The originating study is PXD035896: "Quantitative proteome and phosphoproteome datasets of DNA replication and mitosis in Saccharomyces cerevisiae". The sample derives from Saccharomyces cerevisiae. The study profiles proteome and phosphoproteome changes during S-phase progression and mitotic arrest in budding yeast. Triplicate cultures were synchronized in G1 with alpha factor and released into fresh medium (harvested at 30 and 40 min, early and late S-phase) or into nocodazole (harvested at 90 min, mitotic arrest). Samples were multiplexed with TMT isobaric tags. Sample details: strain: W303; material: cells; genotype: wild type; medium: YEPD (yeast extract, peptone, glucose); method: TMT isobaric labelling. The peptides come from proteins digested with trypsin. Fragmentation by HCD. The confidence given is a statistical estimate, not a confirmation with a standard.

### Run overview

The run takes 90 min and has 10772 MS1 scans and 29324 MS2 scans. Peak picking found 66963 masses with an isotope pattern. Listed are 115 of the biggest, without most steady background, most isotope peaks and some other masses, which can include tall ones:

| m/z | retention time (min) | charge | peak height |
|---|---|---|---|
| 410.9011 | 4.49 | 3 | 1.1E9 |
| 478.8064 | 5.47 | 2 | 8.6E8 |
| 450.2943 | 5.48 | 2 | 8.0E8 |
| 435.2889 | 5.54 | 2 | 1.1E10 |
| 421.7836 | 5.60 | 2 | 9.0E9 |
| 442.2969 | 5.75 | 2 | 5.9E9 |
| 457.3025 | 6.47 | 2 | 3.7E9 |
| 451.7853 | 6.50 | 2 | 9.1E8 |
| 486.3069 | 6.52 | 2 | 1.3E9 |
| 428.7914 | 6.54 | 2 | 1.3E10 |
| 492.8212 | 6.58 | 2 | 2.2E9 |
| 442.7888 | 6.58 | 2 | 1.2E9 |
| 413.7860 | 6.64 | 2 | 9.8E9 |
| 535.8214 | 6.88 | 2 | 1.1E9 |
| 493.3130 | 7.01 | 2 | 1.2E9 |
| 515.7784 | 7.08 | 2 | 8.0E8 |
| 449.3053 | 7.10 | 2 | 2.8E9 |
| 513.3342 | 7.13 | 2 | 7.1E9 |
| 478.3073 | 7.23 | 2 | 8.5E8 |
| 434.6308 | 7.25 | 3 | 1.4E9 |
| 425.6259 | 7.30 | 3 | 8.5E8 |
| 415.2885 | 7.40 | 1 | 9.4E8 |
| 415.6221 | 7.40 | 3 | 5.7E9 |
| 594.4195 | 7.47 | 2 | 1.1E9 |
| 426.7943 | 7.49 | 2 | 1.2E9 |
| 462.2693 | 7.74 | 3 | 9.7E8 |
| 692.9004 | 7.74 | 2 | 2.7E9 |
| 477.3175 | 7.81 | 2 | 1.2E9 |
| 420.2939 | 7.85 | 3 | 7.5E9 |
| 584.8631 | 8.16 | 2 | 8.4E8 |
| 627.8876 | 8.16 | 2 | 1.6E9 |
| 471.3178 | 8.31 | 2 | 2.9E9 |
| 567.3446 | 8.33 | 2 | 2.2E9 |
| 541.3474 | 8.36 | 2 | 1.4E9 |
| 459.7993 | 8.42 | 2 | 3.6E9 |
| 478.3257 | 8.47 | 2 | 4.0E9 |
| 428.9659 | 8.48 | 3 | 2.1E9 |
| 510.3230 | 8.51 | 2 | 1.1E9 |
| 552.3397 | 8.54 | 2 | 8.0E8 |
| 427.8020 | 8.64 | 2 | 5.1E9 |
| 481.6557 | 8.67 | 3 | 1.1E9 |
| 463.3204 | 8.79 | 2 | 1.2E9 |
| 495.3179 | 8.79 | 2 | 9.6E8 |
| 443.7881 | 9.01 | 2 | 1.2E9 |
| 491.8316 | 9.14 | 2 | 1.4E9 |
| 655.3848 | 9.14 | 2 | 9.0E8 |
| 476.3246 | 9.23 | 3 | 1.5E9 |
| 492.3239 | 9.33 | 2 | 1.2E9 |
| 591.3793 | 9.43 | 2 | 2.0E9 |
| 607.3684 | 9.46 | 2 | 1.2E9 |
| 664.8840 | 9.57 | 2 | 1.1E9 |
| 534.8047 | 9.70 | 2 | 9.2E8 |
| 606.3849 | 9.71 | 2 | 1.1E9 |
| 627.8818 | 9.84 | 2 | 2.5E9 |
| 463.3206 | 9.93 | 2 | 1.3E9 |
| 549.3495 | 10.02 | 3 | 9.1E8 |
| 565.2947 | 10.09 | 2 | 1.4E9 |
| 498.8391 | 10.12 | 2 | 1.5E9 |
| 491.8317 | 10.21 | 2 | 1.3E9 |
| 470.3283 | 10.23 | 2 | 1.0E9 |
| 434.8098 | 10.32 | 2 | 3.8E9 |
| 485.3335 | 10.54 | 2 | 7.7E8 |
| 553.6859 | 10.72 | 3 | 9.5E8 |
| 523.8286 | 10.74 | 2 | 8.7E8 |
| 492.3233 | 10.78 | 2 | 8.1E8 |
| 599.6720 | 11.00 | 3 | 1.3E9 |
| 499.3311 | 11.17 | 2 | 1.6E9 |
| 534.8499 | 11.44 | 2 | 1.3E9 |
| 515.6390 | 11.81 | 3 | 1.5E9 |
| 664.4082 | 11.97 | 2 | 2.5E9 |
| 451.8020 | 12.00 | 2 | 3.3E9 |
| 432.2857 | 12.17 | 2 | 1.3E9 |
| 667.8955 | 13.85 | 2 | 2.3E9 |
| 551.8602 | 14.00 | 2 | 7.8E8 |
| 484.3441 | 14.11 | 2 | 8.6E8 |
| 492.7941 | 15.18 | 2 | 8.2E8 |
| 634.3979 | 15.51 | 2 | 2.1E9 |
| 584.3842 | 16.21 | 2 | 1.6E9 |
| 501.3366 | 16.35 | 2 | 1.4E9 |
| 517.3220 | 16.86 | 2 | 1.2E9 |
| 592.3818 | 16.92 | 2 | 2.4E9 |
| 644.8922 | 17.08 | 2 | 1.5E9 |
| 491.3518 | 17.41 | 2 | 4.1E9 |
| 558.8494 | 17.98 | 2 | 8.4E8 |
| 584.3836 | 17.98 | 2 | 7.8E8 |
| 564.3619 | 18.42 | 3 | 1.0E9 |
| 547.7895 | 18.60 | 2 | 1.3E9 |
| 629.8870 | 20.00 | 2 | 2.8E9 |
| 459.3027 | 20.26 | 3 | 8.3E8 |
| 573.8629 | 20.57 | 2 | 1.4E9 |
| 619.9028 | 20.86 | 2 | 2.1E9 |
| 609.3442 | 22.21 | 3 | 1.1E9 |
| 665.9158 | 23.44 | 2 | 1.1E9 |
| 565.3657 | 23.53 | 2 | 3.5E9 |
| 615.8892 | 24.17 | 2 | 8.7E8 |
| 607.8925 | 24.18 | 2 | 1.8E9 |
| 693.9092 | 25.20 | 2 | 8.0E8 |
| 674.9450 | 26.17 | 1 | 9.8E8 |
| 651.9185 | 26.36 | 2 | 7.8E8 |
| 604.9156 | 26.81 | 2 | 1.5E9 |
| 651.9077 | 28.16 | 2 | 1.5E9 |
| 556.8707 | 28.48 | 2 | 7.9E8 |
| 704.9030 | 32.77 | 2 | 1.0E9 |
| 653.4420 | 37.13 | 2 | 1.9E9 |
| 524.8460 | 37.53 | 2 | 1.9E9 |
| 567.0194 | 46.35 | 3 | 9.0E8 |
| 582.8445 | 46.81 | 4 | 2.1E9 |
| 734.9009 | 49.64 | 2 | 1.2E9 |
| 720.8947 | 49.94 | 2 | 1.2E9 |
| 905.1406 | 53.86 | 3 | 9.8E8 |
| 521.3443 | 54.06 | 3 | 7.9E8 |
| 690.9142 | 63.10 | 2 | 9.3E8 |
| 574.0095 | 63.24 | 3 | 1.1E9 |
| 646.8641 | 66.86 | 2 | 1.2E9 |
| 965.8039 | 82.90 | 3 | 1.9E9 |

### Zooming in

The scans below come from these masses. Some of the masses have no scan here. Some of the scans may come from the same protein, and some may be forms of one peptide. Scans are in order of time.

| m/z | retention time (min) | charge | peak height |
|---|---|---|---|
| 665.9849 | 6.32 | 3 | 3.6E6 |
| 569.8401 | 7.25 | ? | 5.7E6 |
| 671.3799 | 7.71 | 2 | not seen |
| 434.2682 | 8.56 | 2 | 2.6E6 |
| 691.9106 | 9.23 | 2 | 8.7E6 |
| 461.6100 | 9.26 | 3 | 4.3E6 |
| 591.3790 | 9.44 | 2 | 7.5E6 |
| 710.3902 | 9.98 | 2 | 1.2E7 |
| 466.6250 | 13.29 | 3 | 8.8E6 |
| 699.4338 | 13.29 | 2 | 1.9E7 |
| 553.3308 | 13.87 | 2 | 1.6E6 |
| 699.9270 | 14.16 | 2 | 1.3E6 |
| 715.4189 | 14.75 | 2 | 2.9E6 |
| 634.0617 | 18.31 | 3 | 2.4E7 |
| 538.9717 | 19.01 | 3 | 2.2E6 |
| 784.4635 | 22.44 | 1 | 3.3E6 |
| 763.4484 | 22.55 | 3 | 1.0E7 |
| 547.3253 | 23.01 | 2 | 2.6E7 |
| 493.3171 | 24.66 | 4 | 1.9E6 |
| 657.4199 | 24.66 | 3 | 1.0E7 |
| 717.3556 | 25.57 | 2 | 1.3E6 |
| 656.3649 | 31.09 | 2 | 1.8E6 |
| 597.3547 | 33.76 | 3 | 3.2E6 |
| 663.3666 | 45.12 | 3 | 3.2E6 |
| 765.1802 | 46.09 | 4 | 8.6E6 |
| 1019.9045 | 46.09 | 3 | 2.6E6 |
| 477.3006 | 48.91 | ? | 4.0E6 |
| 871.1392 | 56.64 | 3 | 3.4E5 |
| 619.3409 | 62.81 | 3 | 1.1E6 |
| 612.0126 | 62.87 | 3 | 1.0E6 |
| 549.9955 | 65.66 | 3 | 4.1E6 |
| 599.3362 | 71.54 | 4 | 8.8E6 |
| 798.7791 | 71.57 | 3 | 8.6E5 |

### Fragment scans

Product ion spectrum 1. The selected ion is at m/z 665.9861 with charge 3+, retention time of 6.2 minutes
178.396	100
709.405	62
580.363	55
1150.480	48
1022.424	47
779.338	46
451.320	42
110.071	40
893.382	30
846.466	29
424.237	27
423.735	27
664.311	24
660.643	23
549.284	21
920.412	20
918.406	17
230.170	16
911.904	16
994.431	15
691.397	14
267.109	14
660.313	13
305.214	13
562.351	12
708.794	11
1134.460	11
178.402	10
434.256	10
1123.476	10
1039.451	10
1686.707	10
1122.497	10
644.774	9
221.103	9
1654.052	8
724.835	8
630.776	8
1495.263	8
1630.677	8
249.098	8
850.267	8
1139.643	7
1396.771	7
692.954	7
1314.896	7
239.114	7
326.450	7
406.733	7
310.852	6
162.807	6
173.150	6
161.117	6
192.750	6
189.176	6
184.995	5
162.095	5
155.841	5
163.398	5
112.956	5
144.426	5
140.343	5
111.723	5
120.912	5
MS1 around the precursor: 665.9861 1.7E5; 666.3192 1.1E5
Peak identities:
451.320: y1 +K[TMTpro]
580.363: y2 +E
709.405: y3 +E
846.466: y4 +H
423.735: y4^2+
434.256: b1 +[TMTpro]-E
549.284: b2 +D
664.311: b3 +D
779.338: b4 +D
893.382: b5 +N
1022.424: b6 +E
1150.480: b7 +Q
708.794: b9^2+ +HE
562.351: y2-H2O
691.397: y3-H2O
994.431: a6
660.313: p-NH3^3+
239.114: internal-HE-CO
249.098: internal-HE-H2O
267.109: internal-HE
110.071: imm H
305.214: cleaved tag
424.237: y4^2+ M+1
660.643: p-NH3^3+ M+1
Possible peptides:
1. [TMTpro]-EDDDNEQHEEK[TMTpro]	99%
Source protein: Cytochrome b-c1 complex subunit 6, mitochondrial (QCR6, P00127)

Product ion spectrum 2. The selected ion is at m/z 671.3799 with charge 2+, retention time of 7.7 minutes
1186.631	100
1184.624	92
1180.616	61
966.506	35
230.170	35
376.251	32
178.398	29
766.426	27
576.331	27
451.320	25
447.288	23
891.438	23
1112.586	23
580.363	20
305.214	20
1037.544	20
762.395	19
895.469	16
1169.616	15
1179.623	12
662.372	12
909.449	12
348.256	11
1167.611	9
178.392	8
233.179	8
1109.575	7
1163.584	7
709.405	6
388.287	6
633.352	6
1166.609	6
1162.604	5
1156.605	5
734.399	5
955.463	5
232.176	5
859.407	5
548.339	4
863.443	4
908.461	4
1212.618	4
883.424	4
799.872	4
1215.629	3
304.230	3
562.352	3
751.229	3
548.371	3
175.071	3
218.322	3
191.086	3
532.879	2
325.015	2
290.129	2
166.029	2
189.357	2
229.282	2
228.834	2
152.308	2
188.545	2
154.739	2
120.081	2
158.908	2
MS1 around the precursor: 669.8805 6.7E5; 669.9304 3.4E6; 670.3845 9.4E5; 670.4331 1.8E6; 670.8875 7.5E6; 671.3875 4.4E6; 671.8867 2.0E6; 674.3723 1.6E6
Peak identities:
451.320: y1 +K[TMTpro]
580.363: y2 +E
709.405: y3 +E
766.426: y4 +G
895.469: y5 +E
966.506: y6 +A
376.251: b1 +[TMTpro]-A
447.288: b2 +A
576.331: b3 +E
633.352: b4 +G
762.395: b5 +E
891.438: b6 +E
562.352: y2-H2O
348.256: a1
548.339: a3
734.399: a5
863.443: a6
662.372: p-H2O^2+
305.214: cleaved tag
Possible peptides:
1. [TMTpro]-AAEGEEK[TMTpro]	99%
Source protein: Cytochrome b-c1 complex subunit 6, mitochondrial (QCR6, P00127)

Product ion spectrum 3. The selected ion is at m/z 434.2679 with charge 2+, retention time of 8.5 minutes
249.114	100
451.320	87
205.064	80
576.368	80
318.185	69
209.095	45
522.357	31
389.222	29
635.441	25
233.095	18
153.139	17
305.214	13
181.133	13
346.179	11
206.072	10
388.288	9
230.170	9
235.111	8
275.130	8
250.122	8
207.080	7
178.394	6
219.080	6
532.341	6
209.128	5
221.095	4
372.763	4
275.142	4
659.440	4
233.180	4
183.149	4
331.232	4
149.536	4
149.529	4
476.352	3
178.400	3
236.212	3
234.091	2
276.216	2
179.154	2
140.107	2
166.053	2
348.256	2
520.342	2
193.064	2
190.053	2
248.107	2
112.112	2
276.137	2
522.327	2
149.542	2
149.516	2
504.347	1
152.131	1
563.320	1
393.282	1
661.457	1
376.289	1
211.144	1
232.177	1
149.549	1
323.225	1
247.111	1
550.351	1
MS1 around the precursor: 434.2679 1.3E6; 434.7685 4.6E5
Peak identities: no assignments
Possible peptides: no confident match

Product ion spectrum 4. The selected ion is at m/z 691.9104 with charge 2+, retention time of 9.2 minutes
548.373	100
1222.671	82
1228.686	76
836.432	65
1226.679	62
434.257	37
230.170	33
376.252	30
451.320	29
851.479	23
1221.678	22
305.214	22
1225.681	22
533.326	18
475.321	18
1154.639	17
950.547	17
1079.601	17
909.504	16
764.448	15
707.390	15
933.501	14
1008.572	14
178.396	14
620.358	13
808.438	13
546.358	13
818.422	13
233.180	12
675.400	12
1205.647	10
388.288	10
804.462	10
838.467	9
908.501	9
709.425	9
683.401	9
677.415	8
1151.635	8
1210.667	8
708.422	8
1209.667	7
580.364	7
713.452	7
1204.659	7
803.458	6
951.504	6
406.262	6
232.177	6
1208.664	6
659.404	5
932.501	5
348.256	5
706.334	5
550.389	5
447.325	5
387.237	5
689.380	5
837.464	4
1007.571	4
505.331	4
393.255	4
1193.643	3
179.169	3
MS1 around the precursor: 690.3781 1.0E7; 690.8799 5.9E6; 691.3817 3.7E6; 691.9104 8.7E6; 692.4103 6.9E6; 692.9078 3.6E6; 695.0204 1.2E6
Peak identities:
451.320: y1 +K[TMTpro]
580.364: y2 +E
708.422: y3 +Q
837.464: y4 +E
908.501: y5 +A
1007.571: y6 +V
376.252: b1 +[TMTpro]-A
475.321: b2 +V
546.358: b3 +A
675.400: b4 +E
803.458: b5 +Q
932.501: b6 +E
348.256: a1
447.325: a2
683.401: p-NH3^2+
305.214: cleaved tag
Possible peptides:
1. [TMTpro]-AVAEQEK[TMTpro]	99%
Source protein: RNA polymerase II transcriptional coactivator SUB1 (SUB1, P54000)
Looks chimeric with: [TMTpro]-EVSSEPK[TMTpro] (2+, m/z 692.40): b2 533.326, y2 548.373, b3 620.358, y3 677.415, b4 707.390, y4 764.448, b5 836.432, y5 851.479, y6 950.547

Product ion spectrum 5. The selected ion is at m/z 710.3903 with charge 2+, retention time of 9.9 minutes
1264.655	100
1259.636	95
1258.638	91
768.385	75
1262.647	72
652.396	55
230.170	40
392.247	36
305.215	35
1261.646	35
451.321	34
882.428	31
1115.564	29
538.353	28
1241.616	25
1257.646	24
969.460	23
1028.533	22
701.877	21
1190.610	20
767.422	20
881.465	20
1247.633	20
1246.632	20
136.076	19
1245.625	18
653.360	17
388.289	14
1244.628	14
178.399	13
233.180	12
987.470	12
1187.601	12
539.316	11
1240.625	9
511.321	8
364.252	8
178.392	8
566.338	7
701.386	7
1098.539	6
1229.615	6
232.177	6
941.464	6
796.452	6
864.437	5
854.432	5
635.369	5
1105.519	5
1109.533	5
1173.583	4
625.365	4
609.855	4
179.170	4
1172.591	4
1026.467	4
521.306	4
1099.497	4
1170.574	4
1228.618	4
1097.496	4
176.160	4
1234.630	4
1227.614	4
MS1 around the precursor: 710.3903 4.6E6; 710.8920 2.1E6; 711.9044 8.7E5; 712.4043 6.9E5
Peak identities:
451.321: y1 +K[TMTpro]
538.353: y2 +S
652.396: y3 +N
767.422: y4 +D
881.465: y5 +N
1028.533: y6 +F
392.247: b1 +[TMTpro]-S
539.316: b2 +F
653.360: b3 +N
768.385: b4 +D
882.428: b5 +N
969.460: b6 +S
635.369: y3-NH3
864.437: y5-NH3
521.306: b2-H2O
364.252: a1
511.321: a2
625.365: a3
854.432: a5
941.464: a6
701.386: p-H2O^2+
701.877: p-NH3^2+
305.215: cleaved tag
Possible peptides:
1. [TMTpro]-SFNDNSK[TMTpro]	99%
Source protein: Pyruvate decarboxylase isozyme 1 (PDC1, P06169)

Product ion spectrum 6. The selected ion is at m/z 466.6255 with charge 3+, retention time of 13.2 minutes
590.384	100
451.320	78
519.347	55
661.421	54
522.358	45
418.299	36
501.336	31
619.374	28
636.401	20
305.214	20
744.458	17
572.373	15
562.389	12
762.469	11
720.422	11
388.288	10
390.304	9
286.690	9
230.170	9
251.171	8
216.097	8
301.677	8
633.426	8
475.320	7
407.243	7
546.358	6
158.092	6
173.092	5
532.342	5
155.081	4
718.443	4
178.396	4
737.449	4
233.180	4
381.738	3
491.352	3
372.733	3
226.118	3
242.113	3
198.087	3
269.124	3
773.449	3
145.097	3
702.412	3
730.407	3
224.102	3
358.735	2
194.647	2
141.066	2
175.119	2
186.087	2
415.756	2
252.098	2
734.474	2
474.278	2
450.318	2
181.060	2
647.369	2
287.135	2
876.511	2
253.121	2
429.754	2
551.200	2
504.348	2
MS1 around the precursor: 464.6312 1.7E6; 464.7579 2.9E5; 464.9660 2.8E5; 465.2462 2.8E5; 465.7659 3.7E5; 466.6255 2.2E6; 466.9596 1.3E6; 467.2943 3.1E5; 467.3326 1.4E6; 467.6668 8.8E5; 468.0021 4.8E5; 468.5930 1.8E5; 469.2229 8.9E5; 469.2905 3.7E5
Peak identities:
451.320: y1 +K[TMTpro]
522.358: y2 +A
636.401: y3 +N
737.449: y4 +T
418.299: b1 +[TMTpro]-L
519.347: b2 +T
590.384: b3 +A
661.421: b4 +A
762.469: b5 +T
876.511: b6 +N
504.348: y2-H2O
619.374: y3-NH3
720.422: y4-NH3
501.336: b2-H2O
572.373: b3-H2O
744.458: b5-H2O
390.304: a1
491.352: a2
562.389: a3
633.426: a4
734.474: a5
145.097: internal-TA-CO
155.081: internal-TA-H2O
158.092: internal-NA-CO
173.092: internal-TA
186.087: internal-NA
198.087: internal-TN-H2O
216.097: internal-TN
269.124: internal-ATN-H2O
287.135: internal-ATN
305.214: cleaved tag
Possible peptides:
1. [TMTpro]-LTAATNAK[TMTpro]	99%
Source protein: Pyruvate decarboxylase isozyme 1 (PDC1, P06169) (or a close relative)

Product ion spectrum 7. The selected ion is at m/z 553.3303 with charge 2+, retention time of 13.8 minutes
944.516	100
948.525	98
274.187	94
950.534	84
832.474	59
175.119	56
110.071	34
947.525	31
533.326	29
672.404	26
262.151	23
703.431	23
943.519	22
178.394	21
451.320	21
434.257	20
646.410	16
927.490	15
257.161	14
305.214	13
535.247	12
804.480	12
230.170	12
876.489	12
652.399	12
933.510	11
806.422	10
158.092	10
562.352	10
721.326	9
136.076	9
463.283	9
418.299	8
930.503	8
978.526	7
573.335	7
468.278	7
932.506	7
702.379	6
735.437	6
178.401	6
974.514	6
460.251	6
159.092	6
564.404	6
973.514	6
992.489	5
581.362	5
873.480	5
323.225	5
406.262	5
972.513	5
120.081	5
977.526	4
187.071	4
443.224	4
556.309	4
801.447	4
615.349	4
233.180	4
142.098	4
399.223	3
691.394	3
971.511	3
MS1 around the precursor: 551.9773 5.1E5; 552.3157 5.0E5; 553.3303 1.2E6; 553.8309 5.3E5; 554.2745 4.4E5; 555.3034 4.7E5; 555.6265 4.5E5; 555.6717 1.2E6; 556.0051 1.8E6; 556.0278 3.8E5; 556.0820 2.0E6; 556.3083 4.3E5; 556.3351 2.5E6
Peak identities:
175.119: y1 +R
274.187: y2 +V
460.251: y4 +GE
573.335: y5 +L
672.404: y6 +V
434.257: b1 +[TMTpro]-E
533.326: b2 +V
646.410: b3 +L
703.431: b4 +G
832.474: b5 +E
158.092: y1-NH3
257.161: y2-NH3
443.224: y4-NH3
556.309: y5-NH3
406.262: a1
804.480: a5
399.223: internal-VLGE
305.214: cleaved tag
Possible peptides:
1. [TMTpro]-EVLGEVR	99%
Source protein: Histidine biosynthesis trifunctional protein (HIS4, P00815)

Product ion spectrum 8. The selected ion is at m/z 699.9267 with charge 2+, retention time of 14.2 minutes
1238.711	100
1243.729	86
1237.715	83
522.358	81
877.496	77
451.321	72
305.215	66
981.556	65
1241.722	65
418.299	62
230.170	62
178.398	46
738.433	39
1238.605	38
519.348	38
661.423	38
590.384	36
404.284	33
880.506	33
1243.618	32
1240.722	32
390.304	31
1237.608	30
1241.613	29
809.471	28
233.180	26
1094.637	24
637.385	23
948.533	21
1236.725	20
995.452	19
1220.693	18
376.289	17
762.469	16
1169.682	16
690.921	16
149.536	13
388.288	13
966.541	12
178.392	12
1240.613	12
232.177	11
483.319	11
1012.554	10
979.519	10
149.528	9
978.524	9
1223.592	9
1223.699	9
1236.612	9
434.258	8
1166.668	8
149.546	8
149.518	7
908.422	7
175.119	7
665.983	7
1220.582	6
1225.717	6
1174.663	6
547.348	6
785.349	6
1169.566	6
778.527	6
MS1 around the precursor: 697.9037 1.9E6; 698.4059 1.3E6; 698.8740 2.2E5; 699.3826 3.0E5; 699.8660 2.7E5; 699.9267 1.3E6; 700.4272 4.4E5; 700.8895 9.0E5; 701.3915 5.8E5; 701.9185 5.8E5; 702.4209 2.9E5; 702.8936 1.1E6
Relative to scan 6, the neutral mass is about 0.98 Da heavier. Recurring here: scan 6's b1, b2, b3, b4, b5, y1 and y2. Moved by the same mass: that scan's b6 to 877.496, y3 to 637.385, y4 to 738.433.
Peak identities:
451.321: y1 +K[TMTpro]
522.358: y2 +A
637.385: y3 +N[Deamidated]
738.433: y4 +T
809.471: y5 +A
880.506: y6 +A
981.556: y7 +T
418.299: b1 +[TMTpro]-L
519.348: b2 +T
590.384: b3 +A
661.423: b4 +A
762.469: b5 +T
877.496: b6 +N[Deamidated]
948.533: b7 +A
390.304: a1
690.921: p-H2O^2+
305.215: cleaved tag
Possible peptides:
1. [TMTpro]-LTAATN[Deamidated]AK[TMTpro]	99%
Source protein: Pyruvate decarboxylase isozyme 1 (PDC1, P06169) (or a close relative)

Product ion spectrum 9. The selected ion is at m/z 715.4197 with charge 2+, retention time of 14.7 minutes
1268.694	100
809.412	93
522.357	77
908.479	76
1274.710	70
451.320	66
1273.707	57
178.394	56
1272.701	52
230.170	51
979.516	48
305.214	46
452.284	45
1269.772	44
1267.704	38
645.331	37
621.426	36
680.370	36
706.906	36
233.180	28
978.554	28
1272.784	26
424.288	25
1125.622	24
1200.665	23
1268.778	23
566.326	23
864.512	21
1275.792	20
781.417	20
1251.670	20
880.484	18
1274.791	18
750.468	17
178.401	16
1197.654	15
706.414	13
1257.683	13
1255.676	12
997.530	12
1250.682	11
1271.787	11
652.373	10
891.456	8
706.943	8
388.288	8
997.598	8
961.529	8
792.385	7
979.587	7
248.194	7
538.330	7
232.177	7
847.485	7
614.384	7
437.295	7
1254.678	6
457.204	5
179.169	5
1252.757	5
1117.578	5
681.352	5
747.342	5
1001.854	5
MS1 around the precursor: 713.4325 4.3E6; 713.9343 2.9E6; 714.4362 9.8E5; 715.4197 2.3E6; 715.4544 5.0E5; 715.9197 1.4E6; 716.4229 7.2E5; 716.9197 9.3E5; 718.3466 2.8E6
Peak identities:
451.320: y1 +K[TMTpro]
522.357: y2 +A
621.426: y3 +V
750.468: y4 +E
864.512: y5 +N
978.554: y6 +N
452.284: b1 +[TMTpro]-F
566.326: b2 +N
680.370: b3 +N
809.412: b4 +E
908.479: b5 +V
979.516: b6 +A
847.485: y5-NH3
961.529: y6-NH3
792.385: b4-NH3
891.456: b5-NH3
424.288: a1
538.330: a2
652.373: a3
781.417: a4
880.484: a5
706.414: p-H2O^2+
706.906: p-NH3^2+
457.204: internal-NNEV
305.214: cleaved tag
Possible peptides:
1. [TMTpro]-FNNEVAK[TMTpro]	99%
Source protein: Uncharacterized protein YKL063C (YKL063C, P35725)

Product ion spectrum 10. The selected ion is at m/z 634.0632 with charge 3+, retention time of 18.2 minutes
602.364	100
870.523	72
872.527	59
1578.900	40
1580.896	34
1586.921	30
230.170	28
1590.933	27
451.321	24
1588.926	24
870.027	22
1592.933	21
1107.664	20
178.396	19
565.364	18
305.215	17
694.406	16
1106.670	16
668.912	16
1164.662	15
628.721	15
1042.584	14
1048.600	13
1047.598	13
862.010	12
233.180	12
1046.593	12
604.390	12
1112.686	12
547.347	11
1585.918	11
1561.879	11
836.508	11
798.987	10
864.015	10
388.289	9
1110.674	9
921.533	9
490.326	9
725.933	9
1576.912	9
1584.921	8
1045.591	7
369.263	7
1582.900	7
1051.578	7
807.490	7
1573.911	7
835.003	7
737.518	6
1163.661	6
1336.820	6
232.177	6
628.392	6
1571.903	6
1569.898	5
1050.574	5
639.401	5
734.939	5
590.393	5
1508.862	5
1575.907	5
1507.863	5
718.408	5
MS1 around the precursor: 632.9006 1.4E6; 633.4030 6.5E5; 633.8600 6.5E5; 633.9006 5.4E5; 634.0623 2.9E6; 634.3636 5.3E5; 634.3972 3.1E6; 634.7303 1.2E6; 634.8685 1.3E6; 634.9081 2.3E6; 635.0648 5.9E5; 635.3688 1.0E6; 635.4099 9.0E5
Peak identities:
451.321: y1 +K[TMTpro]
565.364: y2 +N
694.406: y3 +E
807.490: y4 +L
921.533: y5 +N
1050.574: y6 +E
1163.661: y7 +L
737.518: b1 +[TMTpro]-K[TMTpro]
369.263: b1^2+
490.326: b3^2+ +LE
547.347: b4^2+ +N
628.392: p-NH3^3+
305.215: cleaved tag
1051.578: y6 M+1
Possible peptides:
1. [TMTpro]-K[TMTpro]LENLENK[TMTpro]	90%
Source protein: F(1)-ATPase inhibitor STF1, mitochondrial (STF1, P01098)

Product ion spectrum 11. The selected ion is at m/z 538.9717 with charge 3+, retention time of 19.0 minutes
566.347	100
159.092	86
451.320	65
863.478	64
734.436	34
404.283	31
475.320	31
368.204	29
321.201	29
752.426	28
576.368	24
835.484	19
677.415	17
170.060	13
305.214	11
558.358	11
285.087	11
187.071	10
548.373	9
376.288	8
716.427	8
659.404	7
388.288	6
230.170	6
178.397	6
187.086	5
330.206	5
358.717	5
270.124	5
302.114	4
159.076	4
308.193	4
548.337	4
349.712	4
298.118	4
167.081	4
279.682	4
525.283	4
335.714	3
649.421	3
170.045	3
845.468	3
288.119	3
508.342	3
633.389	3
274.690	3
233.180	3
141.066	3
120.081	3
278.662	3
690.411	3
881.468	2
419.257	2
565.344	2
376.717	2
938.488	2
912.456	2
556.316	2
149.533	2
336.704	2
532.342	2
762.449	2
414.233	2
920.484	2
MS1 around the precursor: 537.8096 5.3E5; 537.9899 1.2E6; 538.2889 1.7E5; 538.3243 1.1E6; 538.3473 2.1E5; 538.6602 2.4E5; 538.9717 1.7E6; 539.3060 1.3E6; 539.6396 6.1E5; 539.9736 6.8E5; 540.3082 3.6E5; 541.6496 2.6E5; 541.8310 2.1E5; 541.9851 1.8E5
Peak identities:
451.320: y1 +K[TMTpro]
566.347: y2 +D
752.426: y3 +W
376.717: y3^2+
881.468: y4 +E
938.488: y5 +G
404.283: b1 +[TMTpro]-V
475.320: b2 +A
576.368: b3 +T
677.415: b4 +T
734.436: b5 +G
863.478: b6 +E
548.337: y2-H2O
368.204: y3-NH3^2+
920.484: y5-H2O
558.358: b3-H2O
659.404: b4-H2O
716.427: b5-H2O
845.468: b6-H2O
376.288: a1
548.373: a3
649.421: a4
835.484: a6
141.066: internal-TG-H2O
159.076: internal-TG
187.071: internal-GE
288.119: internal-TGE
302.114: internal-WD
159.092: imm W
305.214: cleaved tag
Possible peptides:
1. [TMTpro]-VATTGEWDK[TMTpro]	99%
Source protein: Pyruvate decarboxylase isozyme 1 (PDC1, P06169)

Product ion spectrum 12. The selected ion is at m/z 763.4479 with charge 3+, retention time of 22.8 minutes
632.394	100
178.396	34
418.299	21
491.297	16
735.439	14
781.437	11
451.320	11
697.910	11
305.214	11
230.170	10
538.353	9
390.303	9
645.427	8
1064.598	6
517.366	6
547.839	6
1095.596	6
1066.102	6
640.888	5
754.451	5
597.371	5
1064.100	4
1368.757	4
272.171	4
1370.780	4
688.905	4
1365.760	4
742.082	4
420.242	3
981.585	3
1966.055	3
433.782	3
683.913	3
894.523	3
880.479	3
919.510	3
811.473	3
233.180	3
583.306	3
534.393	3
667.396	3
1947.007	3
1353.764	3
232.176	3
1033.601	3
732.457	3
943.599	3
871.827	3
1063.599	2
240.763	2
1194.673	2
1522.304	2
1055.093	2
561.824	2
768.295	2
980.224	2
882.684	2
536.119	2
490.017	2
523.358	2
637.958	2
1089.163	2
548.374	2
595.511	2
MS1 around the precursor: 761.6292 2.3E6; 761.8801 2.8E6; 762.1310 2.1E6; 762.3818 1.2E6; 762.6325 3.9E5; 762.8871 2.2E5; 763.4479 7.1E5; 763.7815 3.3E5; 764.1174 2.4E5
Peak identities:
451.320: y1 +K[TMTpro]
538.353: y2 +S
667.396: y3 +E
781.437: y4 +N
894.523: y5 +I
1095.596: y7 +SN
1194.673: y8 +V
433.782: b2^2+ +[TMTpro]-K[TMTpro]E
981.585: b3 +D
491.297: b3^2+
547.839: b4^2+ +I
597.371: b5^2+ +V
640.888: b6^2+ +S
697.910: b7^2+ +N
754.451: b8^2+ +I
811.473: b9^2+ +N
919.510: b11^2+ +ES
688.905: b7-H2O^2+
305.214: cleaved tag
Possible peptides:
1. [TMTpro]-K[TMTpro]EDIVSNINESK[TMTpro]	99%
Source protein: RNA polymerase II transcriptional coactivator SUB1 (SUB1, P54000)

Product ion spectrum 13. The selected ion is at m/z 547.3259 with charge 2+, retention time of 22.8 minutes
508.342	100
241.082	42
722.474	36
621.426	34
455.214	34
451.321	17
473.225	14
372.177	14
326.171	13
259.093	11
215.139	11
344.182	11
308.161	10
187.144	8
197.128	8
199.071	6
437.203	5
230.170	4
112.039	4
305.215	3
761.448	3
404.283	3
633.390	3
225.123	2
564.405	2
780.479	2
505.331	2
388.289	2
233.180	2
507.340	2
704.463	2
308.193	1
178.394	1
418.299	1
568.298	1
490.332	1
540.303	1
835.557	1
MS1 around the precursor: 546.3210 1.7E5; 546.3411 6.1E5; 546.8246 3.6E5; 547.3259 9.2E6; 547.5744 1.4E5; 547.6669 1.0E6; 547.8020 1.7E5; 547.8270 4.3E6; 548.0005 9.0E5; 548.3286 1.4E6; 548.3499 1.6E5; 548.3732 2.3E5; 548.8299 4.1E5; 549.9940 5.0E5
Peak identities:
451.321: y1 +K[TMTpro]
508.342: y2 +G
621.426: y3 +L
722.474: y4 +T
835.557: y5 +I
259.093: b2 +[Acetyl]-SE
372.177: b3 +I
473.225: b4 +T
490.332: y2-H2O
704.463: y4-H2O
241.082: b2-H2O
455.214: b4-H2O
568.298: b5-H2O
344.182: a3
187.144: internal-IT-CO
197.128: internal-IT-H2O
215.139: internal-IT
305.215: cleaved tag
Possible peptides:
1. [Acetyl]-SEITLGK[TMTpro]	99%
Source protein: Pyruvate decarboxylase isozyme 1 (PDC1, P06169) (or a close relative)

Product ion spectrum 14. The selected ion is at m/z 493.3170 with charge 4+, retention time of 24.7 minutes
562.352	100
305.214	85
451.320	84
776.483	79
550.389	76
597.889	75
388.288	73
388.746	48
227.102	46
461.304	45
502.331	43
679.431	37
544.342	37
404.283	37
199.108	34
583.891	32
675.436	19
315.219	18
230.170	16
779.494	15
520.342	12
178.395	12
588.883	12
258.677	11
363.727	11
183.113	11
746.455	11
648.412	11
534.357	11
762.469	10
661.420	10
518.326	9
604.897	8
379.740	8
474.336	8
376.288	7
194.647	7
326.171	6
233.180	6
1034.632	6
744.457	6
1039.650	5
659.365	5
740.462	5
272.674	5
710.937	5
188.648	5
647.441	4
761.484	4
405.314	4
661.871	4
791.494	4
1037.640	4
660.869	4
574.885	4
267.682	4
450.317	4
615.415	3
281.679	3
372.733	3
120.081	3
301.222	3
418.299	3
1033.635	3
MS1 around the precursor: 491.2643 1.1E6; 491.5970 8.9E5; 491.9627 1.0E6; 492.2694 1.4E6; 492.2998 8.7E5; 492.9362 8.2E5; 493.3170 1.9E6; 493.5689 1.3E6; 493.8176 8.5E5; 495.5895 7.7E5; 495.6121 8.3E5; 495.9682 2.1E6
Peak identities:
451.320: y1 +K[TMTpro]
550.389: y2 +V
679.431: y3 +E
776.483: y4 +P
388.746: y4^2+
604.897: y5^2+ +K[TMTpro]
648.412: y6^2+ +S
404.283: b1 +[TMTpro]-V
461.304: b2 +G
562.352: b3 +T
675.436: b4 +L
762.469: b5 +S
597.889: b6^2+ +K[TMTpro]
710.937: b8^2+ +PE
661.420: y3-H2O
379.740: y4-H2O^2+
544.342: b3-H2O
744.457: b5-H2O
588.883: b6-H2O^2+
376.288: a1
534.357: a3
647.441: a4
199.108: internal-PE-CO
227.102: internal-PE
326.171: internal-PEV
502.331: internal-SK[TMTpro]-H2O
520.342: internal-SK[TMTpro]
305.214: cleaved tag
Possible peptides:
1. [TMTpro]-VGTLSK[TMTpro]PEVK[TMTpro]	99%
Source protein: Pyruvate decarboxylase isozyme 1 (PDC1, P06169)

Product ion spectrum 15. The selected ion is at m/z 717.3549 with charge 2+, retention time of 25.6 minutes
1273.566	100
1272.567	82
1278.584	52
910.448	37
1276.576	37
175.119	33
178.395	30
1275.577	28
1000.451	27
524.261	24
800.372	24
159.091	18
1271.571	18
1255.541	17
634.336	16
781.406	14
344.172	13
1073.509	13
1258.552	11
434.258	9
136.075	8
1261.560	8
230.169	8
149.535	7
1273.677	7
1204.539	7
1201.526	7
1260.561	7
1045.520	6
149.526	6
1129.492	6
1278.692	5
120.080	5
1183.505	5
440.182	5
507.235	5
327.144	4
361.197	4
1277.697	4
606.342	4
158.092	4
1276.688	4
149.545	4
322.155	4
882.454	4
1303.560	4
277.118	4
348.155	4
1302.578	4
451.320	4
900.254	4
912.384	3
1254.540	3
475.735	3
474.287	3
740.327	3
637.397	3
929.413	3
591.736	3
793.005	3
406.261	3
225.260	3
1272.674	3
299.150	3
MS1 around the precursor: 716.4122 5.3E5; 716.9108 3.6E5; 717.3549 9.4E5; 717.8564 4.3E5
Peak identities:
175.119: y1 +R
361.197: y2 +W
524.261: y3 +Y
800.372: y5 +FE
929.413: y6 +E
1000.451: y7 +A
434.258: b1 +[TMTpro]-E
634.336: b3 +AE
781.406: b4 +F
910.448: b5 +E
1073.509: b6 +Y
158.092: y1-NH3
344.172: y2-NH3
507.235: y3-NH3
912.384: y6-NH3
406.261: a1
606.342: a3
882.454: a5
1045.520: a6
348.155: internal-AEF
440.182: internal-FEY
120.080: imm F
136.075: imm Y
159.091: imm W
Possible peptides:
1. [TMTpro]-EAEFEYWR	99%
Source protein: ULP1-interacting protein 3 (UIP3, P39547)

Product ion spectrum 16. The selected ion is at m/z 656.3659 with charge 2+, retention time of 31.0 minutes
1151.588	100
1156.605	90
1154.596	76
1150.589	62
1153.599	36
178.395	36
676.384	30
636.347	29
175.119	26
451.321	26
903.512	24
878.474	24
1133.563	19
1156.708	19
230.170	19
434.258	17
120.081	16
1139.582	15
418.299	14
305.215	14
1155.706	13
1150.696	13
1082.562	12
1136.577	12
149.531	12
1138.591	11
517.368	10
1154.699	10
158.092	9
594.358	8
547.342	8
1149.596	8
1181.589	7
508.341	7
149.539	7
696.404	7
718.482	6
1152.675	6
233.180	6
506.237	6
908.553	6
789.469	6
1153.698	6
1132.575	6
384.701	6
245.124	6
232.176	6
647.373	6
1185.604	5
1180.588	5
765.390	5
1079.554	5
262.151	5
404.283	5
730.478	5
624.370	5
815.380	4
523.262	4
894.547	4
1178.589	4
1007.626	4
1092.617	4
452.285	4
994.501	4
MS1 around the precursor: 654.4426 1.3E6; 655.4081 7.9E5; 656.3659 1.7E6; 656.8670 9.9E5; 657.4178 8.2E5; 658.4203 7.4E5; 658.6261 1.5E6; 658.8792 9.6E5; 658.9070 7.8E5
Peak identities:
175.119: y1 +R
262.151: y2 +S
523.262: y4 +NF
636.347: y5 +L
765.390: y6 +E
878.474: y7 +L
434.258: b1 +[TMTpro]-E
547.342: b2 +L
676.384: b3 +E
789.469: b4 +L
903.512: b5 +N
158.092: y1-NH3
245.124: y2-NH3
506.237: y4-NH3
120.081: imm F
305.215: cleaved tag
Possible peptides:
1. [TMTpro]-ELELNFSR	99%
Source protein: Lysine--tRNA ligase, cytoplasmic (KRS1, P15180)

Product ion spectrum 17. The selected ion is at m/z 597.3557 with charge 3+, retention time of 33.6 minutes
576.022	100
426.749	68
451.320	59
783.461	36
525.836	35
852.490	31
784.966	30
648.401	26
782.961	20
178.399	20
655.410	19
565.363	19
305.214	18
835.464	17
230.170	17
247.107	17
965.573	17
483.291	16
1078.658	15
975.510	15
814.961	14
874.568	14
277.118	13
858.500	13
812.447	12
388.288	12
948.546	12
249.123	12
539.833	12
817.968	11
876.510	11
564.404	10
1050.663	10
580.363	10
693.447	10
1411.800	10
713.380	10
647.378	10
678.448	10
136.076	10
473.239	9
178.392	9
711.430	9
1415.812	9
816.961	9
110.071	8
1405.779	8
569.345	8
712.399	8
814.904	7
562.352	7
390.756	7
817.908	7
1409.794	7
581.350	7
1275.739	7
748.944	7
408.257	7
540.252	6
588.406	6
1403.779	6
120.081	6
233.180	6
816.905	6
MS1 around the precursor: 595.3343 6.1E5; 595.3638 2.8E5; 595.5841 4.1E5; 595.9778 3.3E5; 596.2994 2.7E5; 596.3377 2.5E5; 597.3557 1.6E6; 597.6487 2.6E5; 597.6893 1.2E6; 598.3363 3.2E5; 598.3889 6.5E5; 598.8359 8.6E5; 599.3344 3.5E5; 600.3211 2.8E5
Peak identities:
451.320: y1 +K[TMTpro]
565.363: y2 +N
712.399: y3 +M[Oxidation]
852.490: b4
426.749: b4^2+
965.573: b5 +L
483.291: b5^2+
1078.658: b6 +I
539.833: b6^2+
648.401: y3-CH4SO
874.568: y5-CH4SO
835.464: b4-NH3
948.546: b5-NH3
1275.739: b8-CH4SO
1050.663: a6
576.022: p-CH4SO^3+
136.076: imm Y
305.214: cleaved tag
Possible peptides:
1. [TMTpro]-RYLDLIM[Oxidation]NK[TMTpro]	99%
Source protein: Lysine--tRNA ligase, cytoplasmic (KRS1, P15180)

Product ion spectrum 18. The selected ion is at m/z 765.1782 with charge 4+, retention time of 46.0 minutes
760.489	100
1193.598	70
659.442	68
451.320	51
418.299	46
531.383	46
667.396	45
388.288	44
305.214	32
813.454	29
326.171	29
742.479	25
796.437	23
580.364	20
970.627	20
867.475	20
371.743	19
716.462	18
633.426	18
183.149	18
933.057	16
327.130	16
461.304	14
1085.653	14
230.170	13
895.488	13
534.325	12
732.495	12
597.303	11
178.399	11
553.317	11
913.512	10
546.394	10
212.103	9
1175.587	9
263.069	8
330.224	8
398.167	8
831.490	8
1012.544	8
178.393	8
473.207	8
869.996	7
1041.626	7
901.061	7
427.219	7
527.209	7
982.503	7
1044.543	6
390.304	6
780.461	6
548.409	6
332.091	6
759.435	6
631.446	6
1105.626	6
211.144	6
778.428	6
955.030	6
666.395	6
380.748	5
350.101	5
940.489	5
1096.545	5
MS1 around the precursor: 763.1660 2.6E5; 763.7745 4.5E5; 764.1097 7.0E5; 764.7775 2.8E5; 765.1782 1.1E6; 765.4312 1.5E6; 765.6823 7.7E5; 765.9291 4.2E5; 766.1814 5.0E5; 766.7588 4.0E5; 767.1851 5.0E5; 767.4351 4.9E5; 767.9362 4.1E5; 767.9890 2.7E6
Peak identities:
451.320: y1 +K[TMTpro]
580.364: y2 +E
667.396: y3 +S
796.437: y4 +E
867.475: y5 +A
982.503: y6 +D
1096.545: y7 +N
1193.598: y8 +P
597.303: y8^2+
813.454: y9^2+ +K[TMTpro]
869.996: y10^2+ +L
913.512: y11^2+ +S
1044.543: y13^2+ +DM[Oxidation]
418.299: b1 +[TMTpro]-L
531.383: b2 +L
659.442: b3 +Q
760.489: b4 +T
970.627: b6 +PI
1085.653: b7 +D
933.057: b11^2+
778.428: y4-H2O
1175.587: y8-H2O
1012.544: y13-CH4SO^2+
742.479: b4-H2O
390.304: a1
631.446: a3
732.495: a4
183.149: internal-PI-CO
211.144: internal-PI
212.103: internal-PN
263.069: internal-DM[Oxidation]
326.171: internal-PID
327.130: internal-PND
332.091: internal-DM[Oxidation]S-H2O
350.101: internal-DM[Oxidation]S
398.167: internal-PNDA
427.219: internal-TPID
473.207: internal-PIDM[Oxidation]
527.209: internal-PNDAE
546.394: internal-LK[TMTpro]
633.426: internal-SLK[TMTpro]
759.435: internal-K[TMTpro]PND
780.461: internal-M[Oxidation]SLK[TMTpro]
305.214: cleaved tag
Possible peptides:
1. [TMTpro]-LLQTPIDM[Oxidation]SLK[TMTpro]PNDAESEK[TMTpro]	99%
Source protein: Pyruvate decarboxylase isozyme 1 (PDC1, P06169)

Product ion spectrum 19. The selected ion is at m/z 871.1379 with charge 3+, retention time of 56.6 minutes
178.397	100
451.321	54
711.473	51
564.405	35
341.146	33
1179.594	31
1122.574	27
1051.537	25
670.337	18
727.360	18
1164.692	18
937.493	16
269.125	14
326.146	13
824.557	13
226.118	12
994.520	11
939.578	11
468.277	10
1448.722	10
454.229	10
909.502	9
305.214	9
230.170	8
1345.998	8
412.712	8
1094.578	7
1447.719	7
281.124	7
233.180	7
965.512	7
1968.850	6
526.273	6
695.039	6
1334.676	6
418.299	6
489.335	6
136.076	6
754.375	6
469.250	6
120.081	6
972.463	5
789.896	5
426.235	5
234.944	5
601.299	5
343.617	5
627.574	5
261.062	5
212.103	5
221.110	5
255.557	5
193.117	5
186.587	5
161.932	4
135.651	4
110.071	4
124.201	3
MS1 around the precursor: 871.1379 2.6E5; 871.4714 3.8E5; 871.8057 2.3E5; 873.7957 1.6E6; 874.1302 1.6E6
Peak identities:
451.321: y1 +K[TMTpro]
564.405: y2 +I
711.473: y3 +F
824.557: y4 +I
939.578: y5 +D
1164.692: y7 +PQ
468.277: b1 +[TMTpro]-Y
670.337: b3 +SD
727.360: b4 +G
937.493: b6 +PL
994.520: b7 +G
1051.537: b8 +G
1122.574: b9 +A
1179.594: b10 +G
1447.719: b13 +PGN
909.502: a6
1094.578: a9
212.103: internal-NP
226.118: internal-PQ
269.125: internal-PGN
326.146: internal-GPGN
341.146: internal-PQD
454.229: internal-PQDI
601.299: internal-PQDIF
120.081: imm F
136.076: imm Y
305.214: cleaved tag
1448.722: b13 M+1
Possible peptides:
1. [TMTpro]-YSDGPLGGAGPGNPQDIFIK[TMTpro]	99%
Source protein: F(1)-ATPase inhibitor STF1, mitochondrial (STF1, P01098)

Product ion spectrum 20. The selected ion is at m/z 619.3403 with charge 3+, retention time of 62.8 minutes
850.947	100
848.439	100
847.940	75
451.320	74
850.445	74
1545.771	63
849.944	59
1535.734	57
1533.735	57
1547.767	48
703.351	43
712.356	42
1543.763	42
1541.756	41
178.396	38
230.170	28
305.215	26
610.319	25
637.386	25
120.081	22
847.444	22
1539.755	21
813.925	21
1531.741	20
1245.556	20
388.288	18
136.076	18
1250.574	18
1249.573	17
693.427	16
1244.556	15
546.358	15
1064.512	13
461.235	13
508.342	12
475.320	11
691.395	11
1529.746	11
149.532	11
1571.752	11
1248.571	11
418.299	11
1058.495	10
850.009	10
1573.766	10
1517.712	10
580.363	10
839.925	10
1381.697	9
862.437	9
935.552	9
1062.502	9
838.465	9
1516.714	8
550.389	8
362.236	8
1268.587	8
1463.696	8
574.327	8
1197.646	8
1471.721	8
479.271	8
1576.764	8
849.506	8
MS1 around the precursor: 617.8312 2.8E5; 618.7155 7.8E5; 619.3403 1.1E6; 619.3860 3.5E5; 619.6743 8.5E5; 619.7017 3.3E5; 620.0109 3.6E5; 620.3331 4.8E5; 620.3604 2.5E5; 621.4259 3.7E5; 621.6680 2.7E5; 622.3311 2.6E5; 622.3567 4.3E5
Peak identities:
451.320: y1 +K[TMTpro]
637.386: y3 +AD
461.235: y5^2+ +FD[Cation:Na]
1381.697: y9
362.236: b1 +[TMTpro]-G
475.320: b2 +I
546.358: b3 +A
693.427: b4 +F
935.552: b6 +LE
120.081: imm F
305.215: cleaved tag
Possible peptides:
1. [TMTpro]-GIAFLEFDADK[TMTpro] + a sodium ion in place of a proton (+21.982 Da) (site open)	40%
Source protein: Nucleolar protein 6 (NOP6, Q07623), if the peptide is right

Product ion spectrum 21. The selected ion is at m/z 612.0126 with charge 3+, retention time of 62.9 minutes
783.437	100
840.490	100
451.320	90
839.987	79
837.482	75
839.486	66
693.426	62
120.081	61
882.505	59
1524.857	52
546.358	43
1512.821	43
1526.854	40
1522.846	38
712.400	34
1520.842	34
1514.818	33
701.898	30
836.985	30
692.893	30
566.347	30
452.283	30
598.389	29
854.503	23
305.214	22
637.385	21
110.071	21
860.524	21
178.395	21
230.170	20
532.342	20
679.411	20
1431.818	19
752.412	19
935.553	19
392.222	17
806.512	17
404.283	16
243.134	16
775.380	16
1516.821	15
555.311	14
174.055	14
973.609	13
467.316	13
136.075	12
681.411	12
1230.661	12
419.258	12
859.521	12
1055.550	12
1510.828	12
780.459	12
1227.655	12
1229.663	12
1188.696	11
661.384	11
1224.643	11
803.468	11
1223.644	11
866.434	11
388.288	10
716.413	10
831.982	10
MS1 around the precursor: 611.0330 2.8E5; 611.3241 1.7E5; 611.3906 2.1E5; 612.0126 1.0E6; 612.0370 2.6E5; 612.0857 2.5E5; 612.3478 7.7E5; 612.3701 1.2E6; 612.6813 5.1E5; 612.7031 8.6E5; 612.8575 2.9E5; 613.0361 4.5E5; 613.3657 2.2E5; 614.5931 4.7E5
Peak identities:
451.320: y1 +K[TMTpro]
566.347: y2 +D
637.385: y3 +A
752.412: y4 +D
546.358: b3 +[TMTpro]-GIA
693.426: b4 +F
806.512: b5 +L
935.553: b6 +E
120.081: imm F
305.214: cleaved tag
Possible peptides:
1. [TMTpro]-GIAFLEFDADK[TMTpro]	99%
Source protein: Nucleolar protein 6 (NOP6, Q07623)

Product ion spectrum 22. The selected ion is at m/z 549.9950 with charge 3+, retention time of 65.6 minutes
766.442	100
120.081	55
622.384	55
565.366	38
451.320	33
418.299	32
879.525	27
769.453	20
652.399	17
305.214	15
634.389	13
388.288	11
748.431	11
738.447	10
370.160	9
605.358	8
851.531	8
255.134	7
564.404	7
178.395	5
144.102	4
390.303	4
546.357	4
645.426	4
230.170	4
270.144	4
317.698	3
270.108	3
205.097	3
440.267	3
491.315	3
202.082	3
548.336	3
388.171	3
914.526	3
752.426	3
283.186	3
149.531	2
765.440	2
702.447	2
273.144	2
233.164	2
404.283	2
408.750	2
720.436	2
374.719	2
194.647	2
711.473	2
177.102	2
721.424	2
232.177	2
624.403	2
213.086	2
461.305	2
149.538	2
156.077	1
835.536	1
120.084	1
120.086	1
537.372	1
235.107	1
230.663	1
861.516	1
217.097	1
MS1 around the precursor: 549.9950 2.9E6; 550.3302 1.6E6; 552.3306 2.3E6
Peak identities:
451.320: y1 +K[TMTpro]
283.186: y2^2+ +N
622.384: y3 +G
769.453: y4 +F
418.299: b1 +[TMTpro]-L
565.366: b2 +F
652.399: b3 +S
766.442: b4 +N
879.525: b5 +L
548.336: y2-NH3
605.358: y3-NH3
752.426: y4-NH3
634.389: b3-H2O
748.431: b4-H2O
861.516: b5-H2O
390.303: a1
537.372: a2
624.403: a3
738.447: a4
851.531: a5
177.102: internal-FG-CO
202.082: internal-SN
205.097: internal-FG
217.097: internal-FS-H2O
235.107: internal-FS
120.081: imm F
305.214: cleaved tag
Possible peptides:
1. [TMTpro]-LFSNLFGNK[TMTpro]	99%
Source protein: ADP-ribosylation factor 1 (ARF1, P11076) (or a close relative)

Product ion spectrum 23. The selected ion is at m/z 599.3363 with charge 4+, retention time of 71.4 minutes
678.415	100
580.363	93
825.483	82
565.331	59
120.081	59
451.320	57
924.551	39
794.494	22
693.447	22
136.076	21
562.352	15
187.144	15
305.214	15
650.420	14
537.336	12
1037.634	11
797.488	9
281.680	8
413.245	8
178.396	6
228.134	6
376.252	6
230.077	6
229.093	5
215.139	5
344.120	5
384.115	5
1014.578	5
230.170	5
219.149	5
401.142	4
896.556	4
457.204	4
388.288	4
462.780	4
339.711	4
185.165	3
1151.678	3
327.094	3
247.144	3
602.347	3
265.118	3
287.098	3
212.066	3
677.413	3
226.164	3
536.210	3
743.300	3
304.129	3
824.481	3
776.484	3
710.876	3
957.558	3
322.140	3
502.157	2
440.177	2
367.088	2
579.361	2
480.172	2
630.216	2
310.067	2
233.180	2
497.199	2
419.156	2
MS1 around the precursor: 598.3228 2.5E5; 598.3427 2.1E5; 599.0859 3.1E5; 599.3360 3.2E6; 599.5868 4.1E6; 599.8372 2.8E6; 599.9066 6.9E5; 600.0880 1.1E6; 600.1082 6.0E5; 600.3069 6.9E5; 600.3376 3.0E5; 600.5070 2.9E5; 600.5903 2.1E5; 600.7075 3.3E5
Peak identities:
451.320: y1 +K[TMTpro]
226.164: y1^2+
580.363: y2 +E
693.447: y3 +I
794.494: y4 +T
957.558: y5 +Y
1014.578: y6 +G
565.331: b2 +[TMTpro]-PY
678.415: b3 +L
825.483: b4 +F
924.551: b5 +V
1037.634: b6 +L
1151.678: b7 +N
562.352: y2-H2O
281.680: y2-H2O^2+
776.484: y4-H2O
537.336: a2
650.420: a3
797.488: a4
896.556: a5
187.144: internal-TI-CO
215.139: internal-TI
219.149: internal-FV-CO
228.134: internal-LN
229.093: internal-NN
230.077: internal-ND
247.144: internal-FV
265.118: internal-YT
287.098: internal-NDG
304.129: internal-GYT-H2O
322.140: internal-GYT
344.120: internal-NND
401.142: internal-NNDG
457.204: internal-LNND
120.081: imm F
136.076: imm Y
305.214: cleaved tag
Possible peptides:
1. [TMTpro]-PYLFVLNNDGYTIEK[TMTpro]	98%
Source protein: Pyruvate decarboxylase isozyme 1 (PDC1, P06169) (or a close relative)

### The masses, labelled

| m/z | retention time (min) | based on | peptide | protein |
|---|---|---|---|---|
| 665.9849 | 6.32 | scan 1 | [TMTpro]-EDDDNEQHEEK[TMTpro] | QCR6 |
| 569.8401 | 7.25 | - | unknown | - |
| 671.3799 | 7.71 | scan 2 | [TMTpro]-AAEGEEK[TMTpro] | QCR6 |
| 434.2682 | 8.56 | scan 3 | unknown | - |
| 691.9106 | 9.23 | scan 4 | [TMTpro]-AVAEQEK[TMTpro] | SUB1 |
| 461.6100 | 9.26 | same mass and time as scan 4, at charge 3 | [TMTpro]-AVAEQEK[TMTpro] | SUB1 |
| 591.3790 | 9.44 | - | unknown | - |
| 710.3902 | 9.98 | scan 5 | [TMTpro]-SFNDNSK[TMTpro] | PDC1 |
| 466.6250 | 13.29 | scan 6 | [TMTpro]-LTAATNAK[TMTpro] | PDC1 (or a close relative) |
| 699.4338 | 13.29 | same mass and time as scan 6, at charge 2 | [TMTpro]-LTAATNAK[TMTpro] | PDC1 (or a close relative) |
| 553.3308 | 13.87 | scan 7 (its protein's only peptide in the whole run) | [TMTpro]-EVLGEVR | HIS4 (rests on one peptide) |
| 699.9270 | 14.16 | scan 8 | [TMTpro]-LTAATN[Deamidated]AK[TMTpro] | PDC1 (or a close relative) |
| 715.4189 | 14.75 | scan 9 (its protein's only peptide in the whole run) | [TMTpro]-FNNEVAK[TMTpro] | YKL063C (rests on one peptide) |
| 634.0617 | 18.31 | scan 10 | [TMTpro]-K[TMTpro]LENLENK[TMTpro] | STF1 |
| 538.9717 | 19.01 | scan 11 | [TMTpro]-VATTGEWDK[TMTpro] | PDC1 |
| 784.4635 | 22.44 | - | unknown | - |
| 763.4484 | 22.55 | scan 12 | [TMTpro]-K[TMTpro]EDIVSNINESK[TMTpro] | SUB1 |
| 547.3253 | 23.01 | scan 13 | [Acetyl]-SEITLGK[TMTpro] | PDC1 (or a close relative) |
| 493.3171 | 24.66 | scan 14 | [TMTpro]-VGTLSK[TMTpro]PEVK[TMTpro] | PDC1 |
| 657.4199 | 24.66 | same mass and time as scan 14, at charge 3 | [TMTpro]-VGTLSK[TMTpro]PEVK[TMTpro] | PDC1 |
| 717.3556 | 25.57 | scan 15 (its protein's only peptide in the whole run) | [TMTpro]-EAEFEYWR | UIP3 (rests on one peptide) |
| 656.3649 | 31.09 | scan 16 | [TMTpro]-ELELNFSR | KRS1 |
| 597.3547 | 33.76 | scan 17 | [TMTpro]-RYLDLIM[Oxidation]NK[TMTpro] | KRS1 |
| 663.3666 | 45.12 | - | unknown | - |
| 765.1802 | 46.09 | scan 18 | [TMTpro]-LLQTPIDM[Oxidation]SLK[TMTpro]PNDAESEK[TMTpro] | PDC1 |
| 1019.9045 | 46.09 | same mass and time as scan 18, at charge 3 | [TMTpro]-LLQTPIDM[Oxidation]SLK[TMTpro]PNDAESEK[TMTpro] | PDC1 |
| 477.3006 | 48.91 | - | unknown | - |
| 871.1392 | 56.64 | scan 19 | [TMTpro]-YSDGPLGGAGPGNPQDIFIK[TMTpro] | STF1 |
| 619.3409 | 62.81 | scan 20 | [TMTpro]-GIAFLEFDADK[TMTpro], carrying a sodium ion in place of a proton (+21.982 Da) at an undetermined site (only a guess) | NOP6, if the peptide is right |
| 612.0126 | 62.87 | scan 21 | [TMTpro]-GIAFLEFDADK[TMTpro] | NOP6 |
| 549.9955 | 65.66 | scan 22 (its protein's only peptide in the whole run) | [TMTpro]-LFSNLFGNK[TMTpro] | ARF1 (or a close relative) (rests on one peptide) |
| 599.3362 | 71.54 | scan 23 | [TMTpro]-PYLFVLNNDGYTIEK[TMTpro] | PDC1 (or a close relative) |
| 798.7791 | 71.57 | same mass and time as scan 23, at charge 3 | [TMTpro]-PYLFVLNNDGYTIEK[TMTpro] | PDC1 (or a close relative) |

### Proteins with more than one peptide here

- Scans 1 and 2: 2 peptides of Cytochrome b-c1 complex subunit 6, mitochondrial (QCR6, P00127). These scans cover residues 26-43 of its 147 residues.
- Scans 4 and 12: 2 peptides of RNA polymerase II transcriptional coactivator SUB1 (SUB1, P54000). These scans cover residues 224-230 and 253-264 of its 292 residues.
- Scans 5, 6, 8, 11, 13, 14, 18 and 23: 7 peptides of Pyruvate decarboxylase isozyme 1 (PDC1, P06169). These scans cover residues 2-8, 180-198, 264-273, 464-478, 512-520, 526-532 and 555-562 of its 563 residues. 3 of the peptides could also come from a close relative.
- Scans 10 and 19: 2 peptides of F(1)-ATPase inhibitor STF1, mitochondrial (STF1, P01098). These scans cover residues 23-42 and 73-80 of its 86 residues.
- Scans 16 and 17: 2 peptides of Lysine--tRNA ligase, cytoplasmic (KRS1, P15180). These scans cover residues 233-241 and 386-393 of its 591 residues.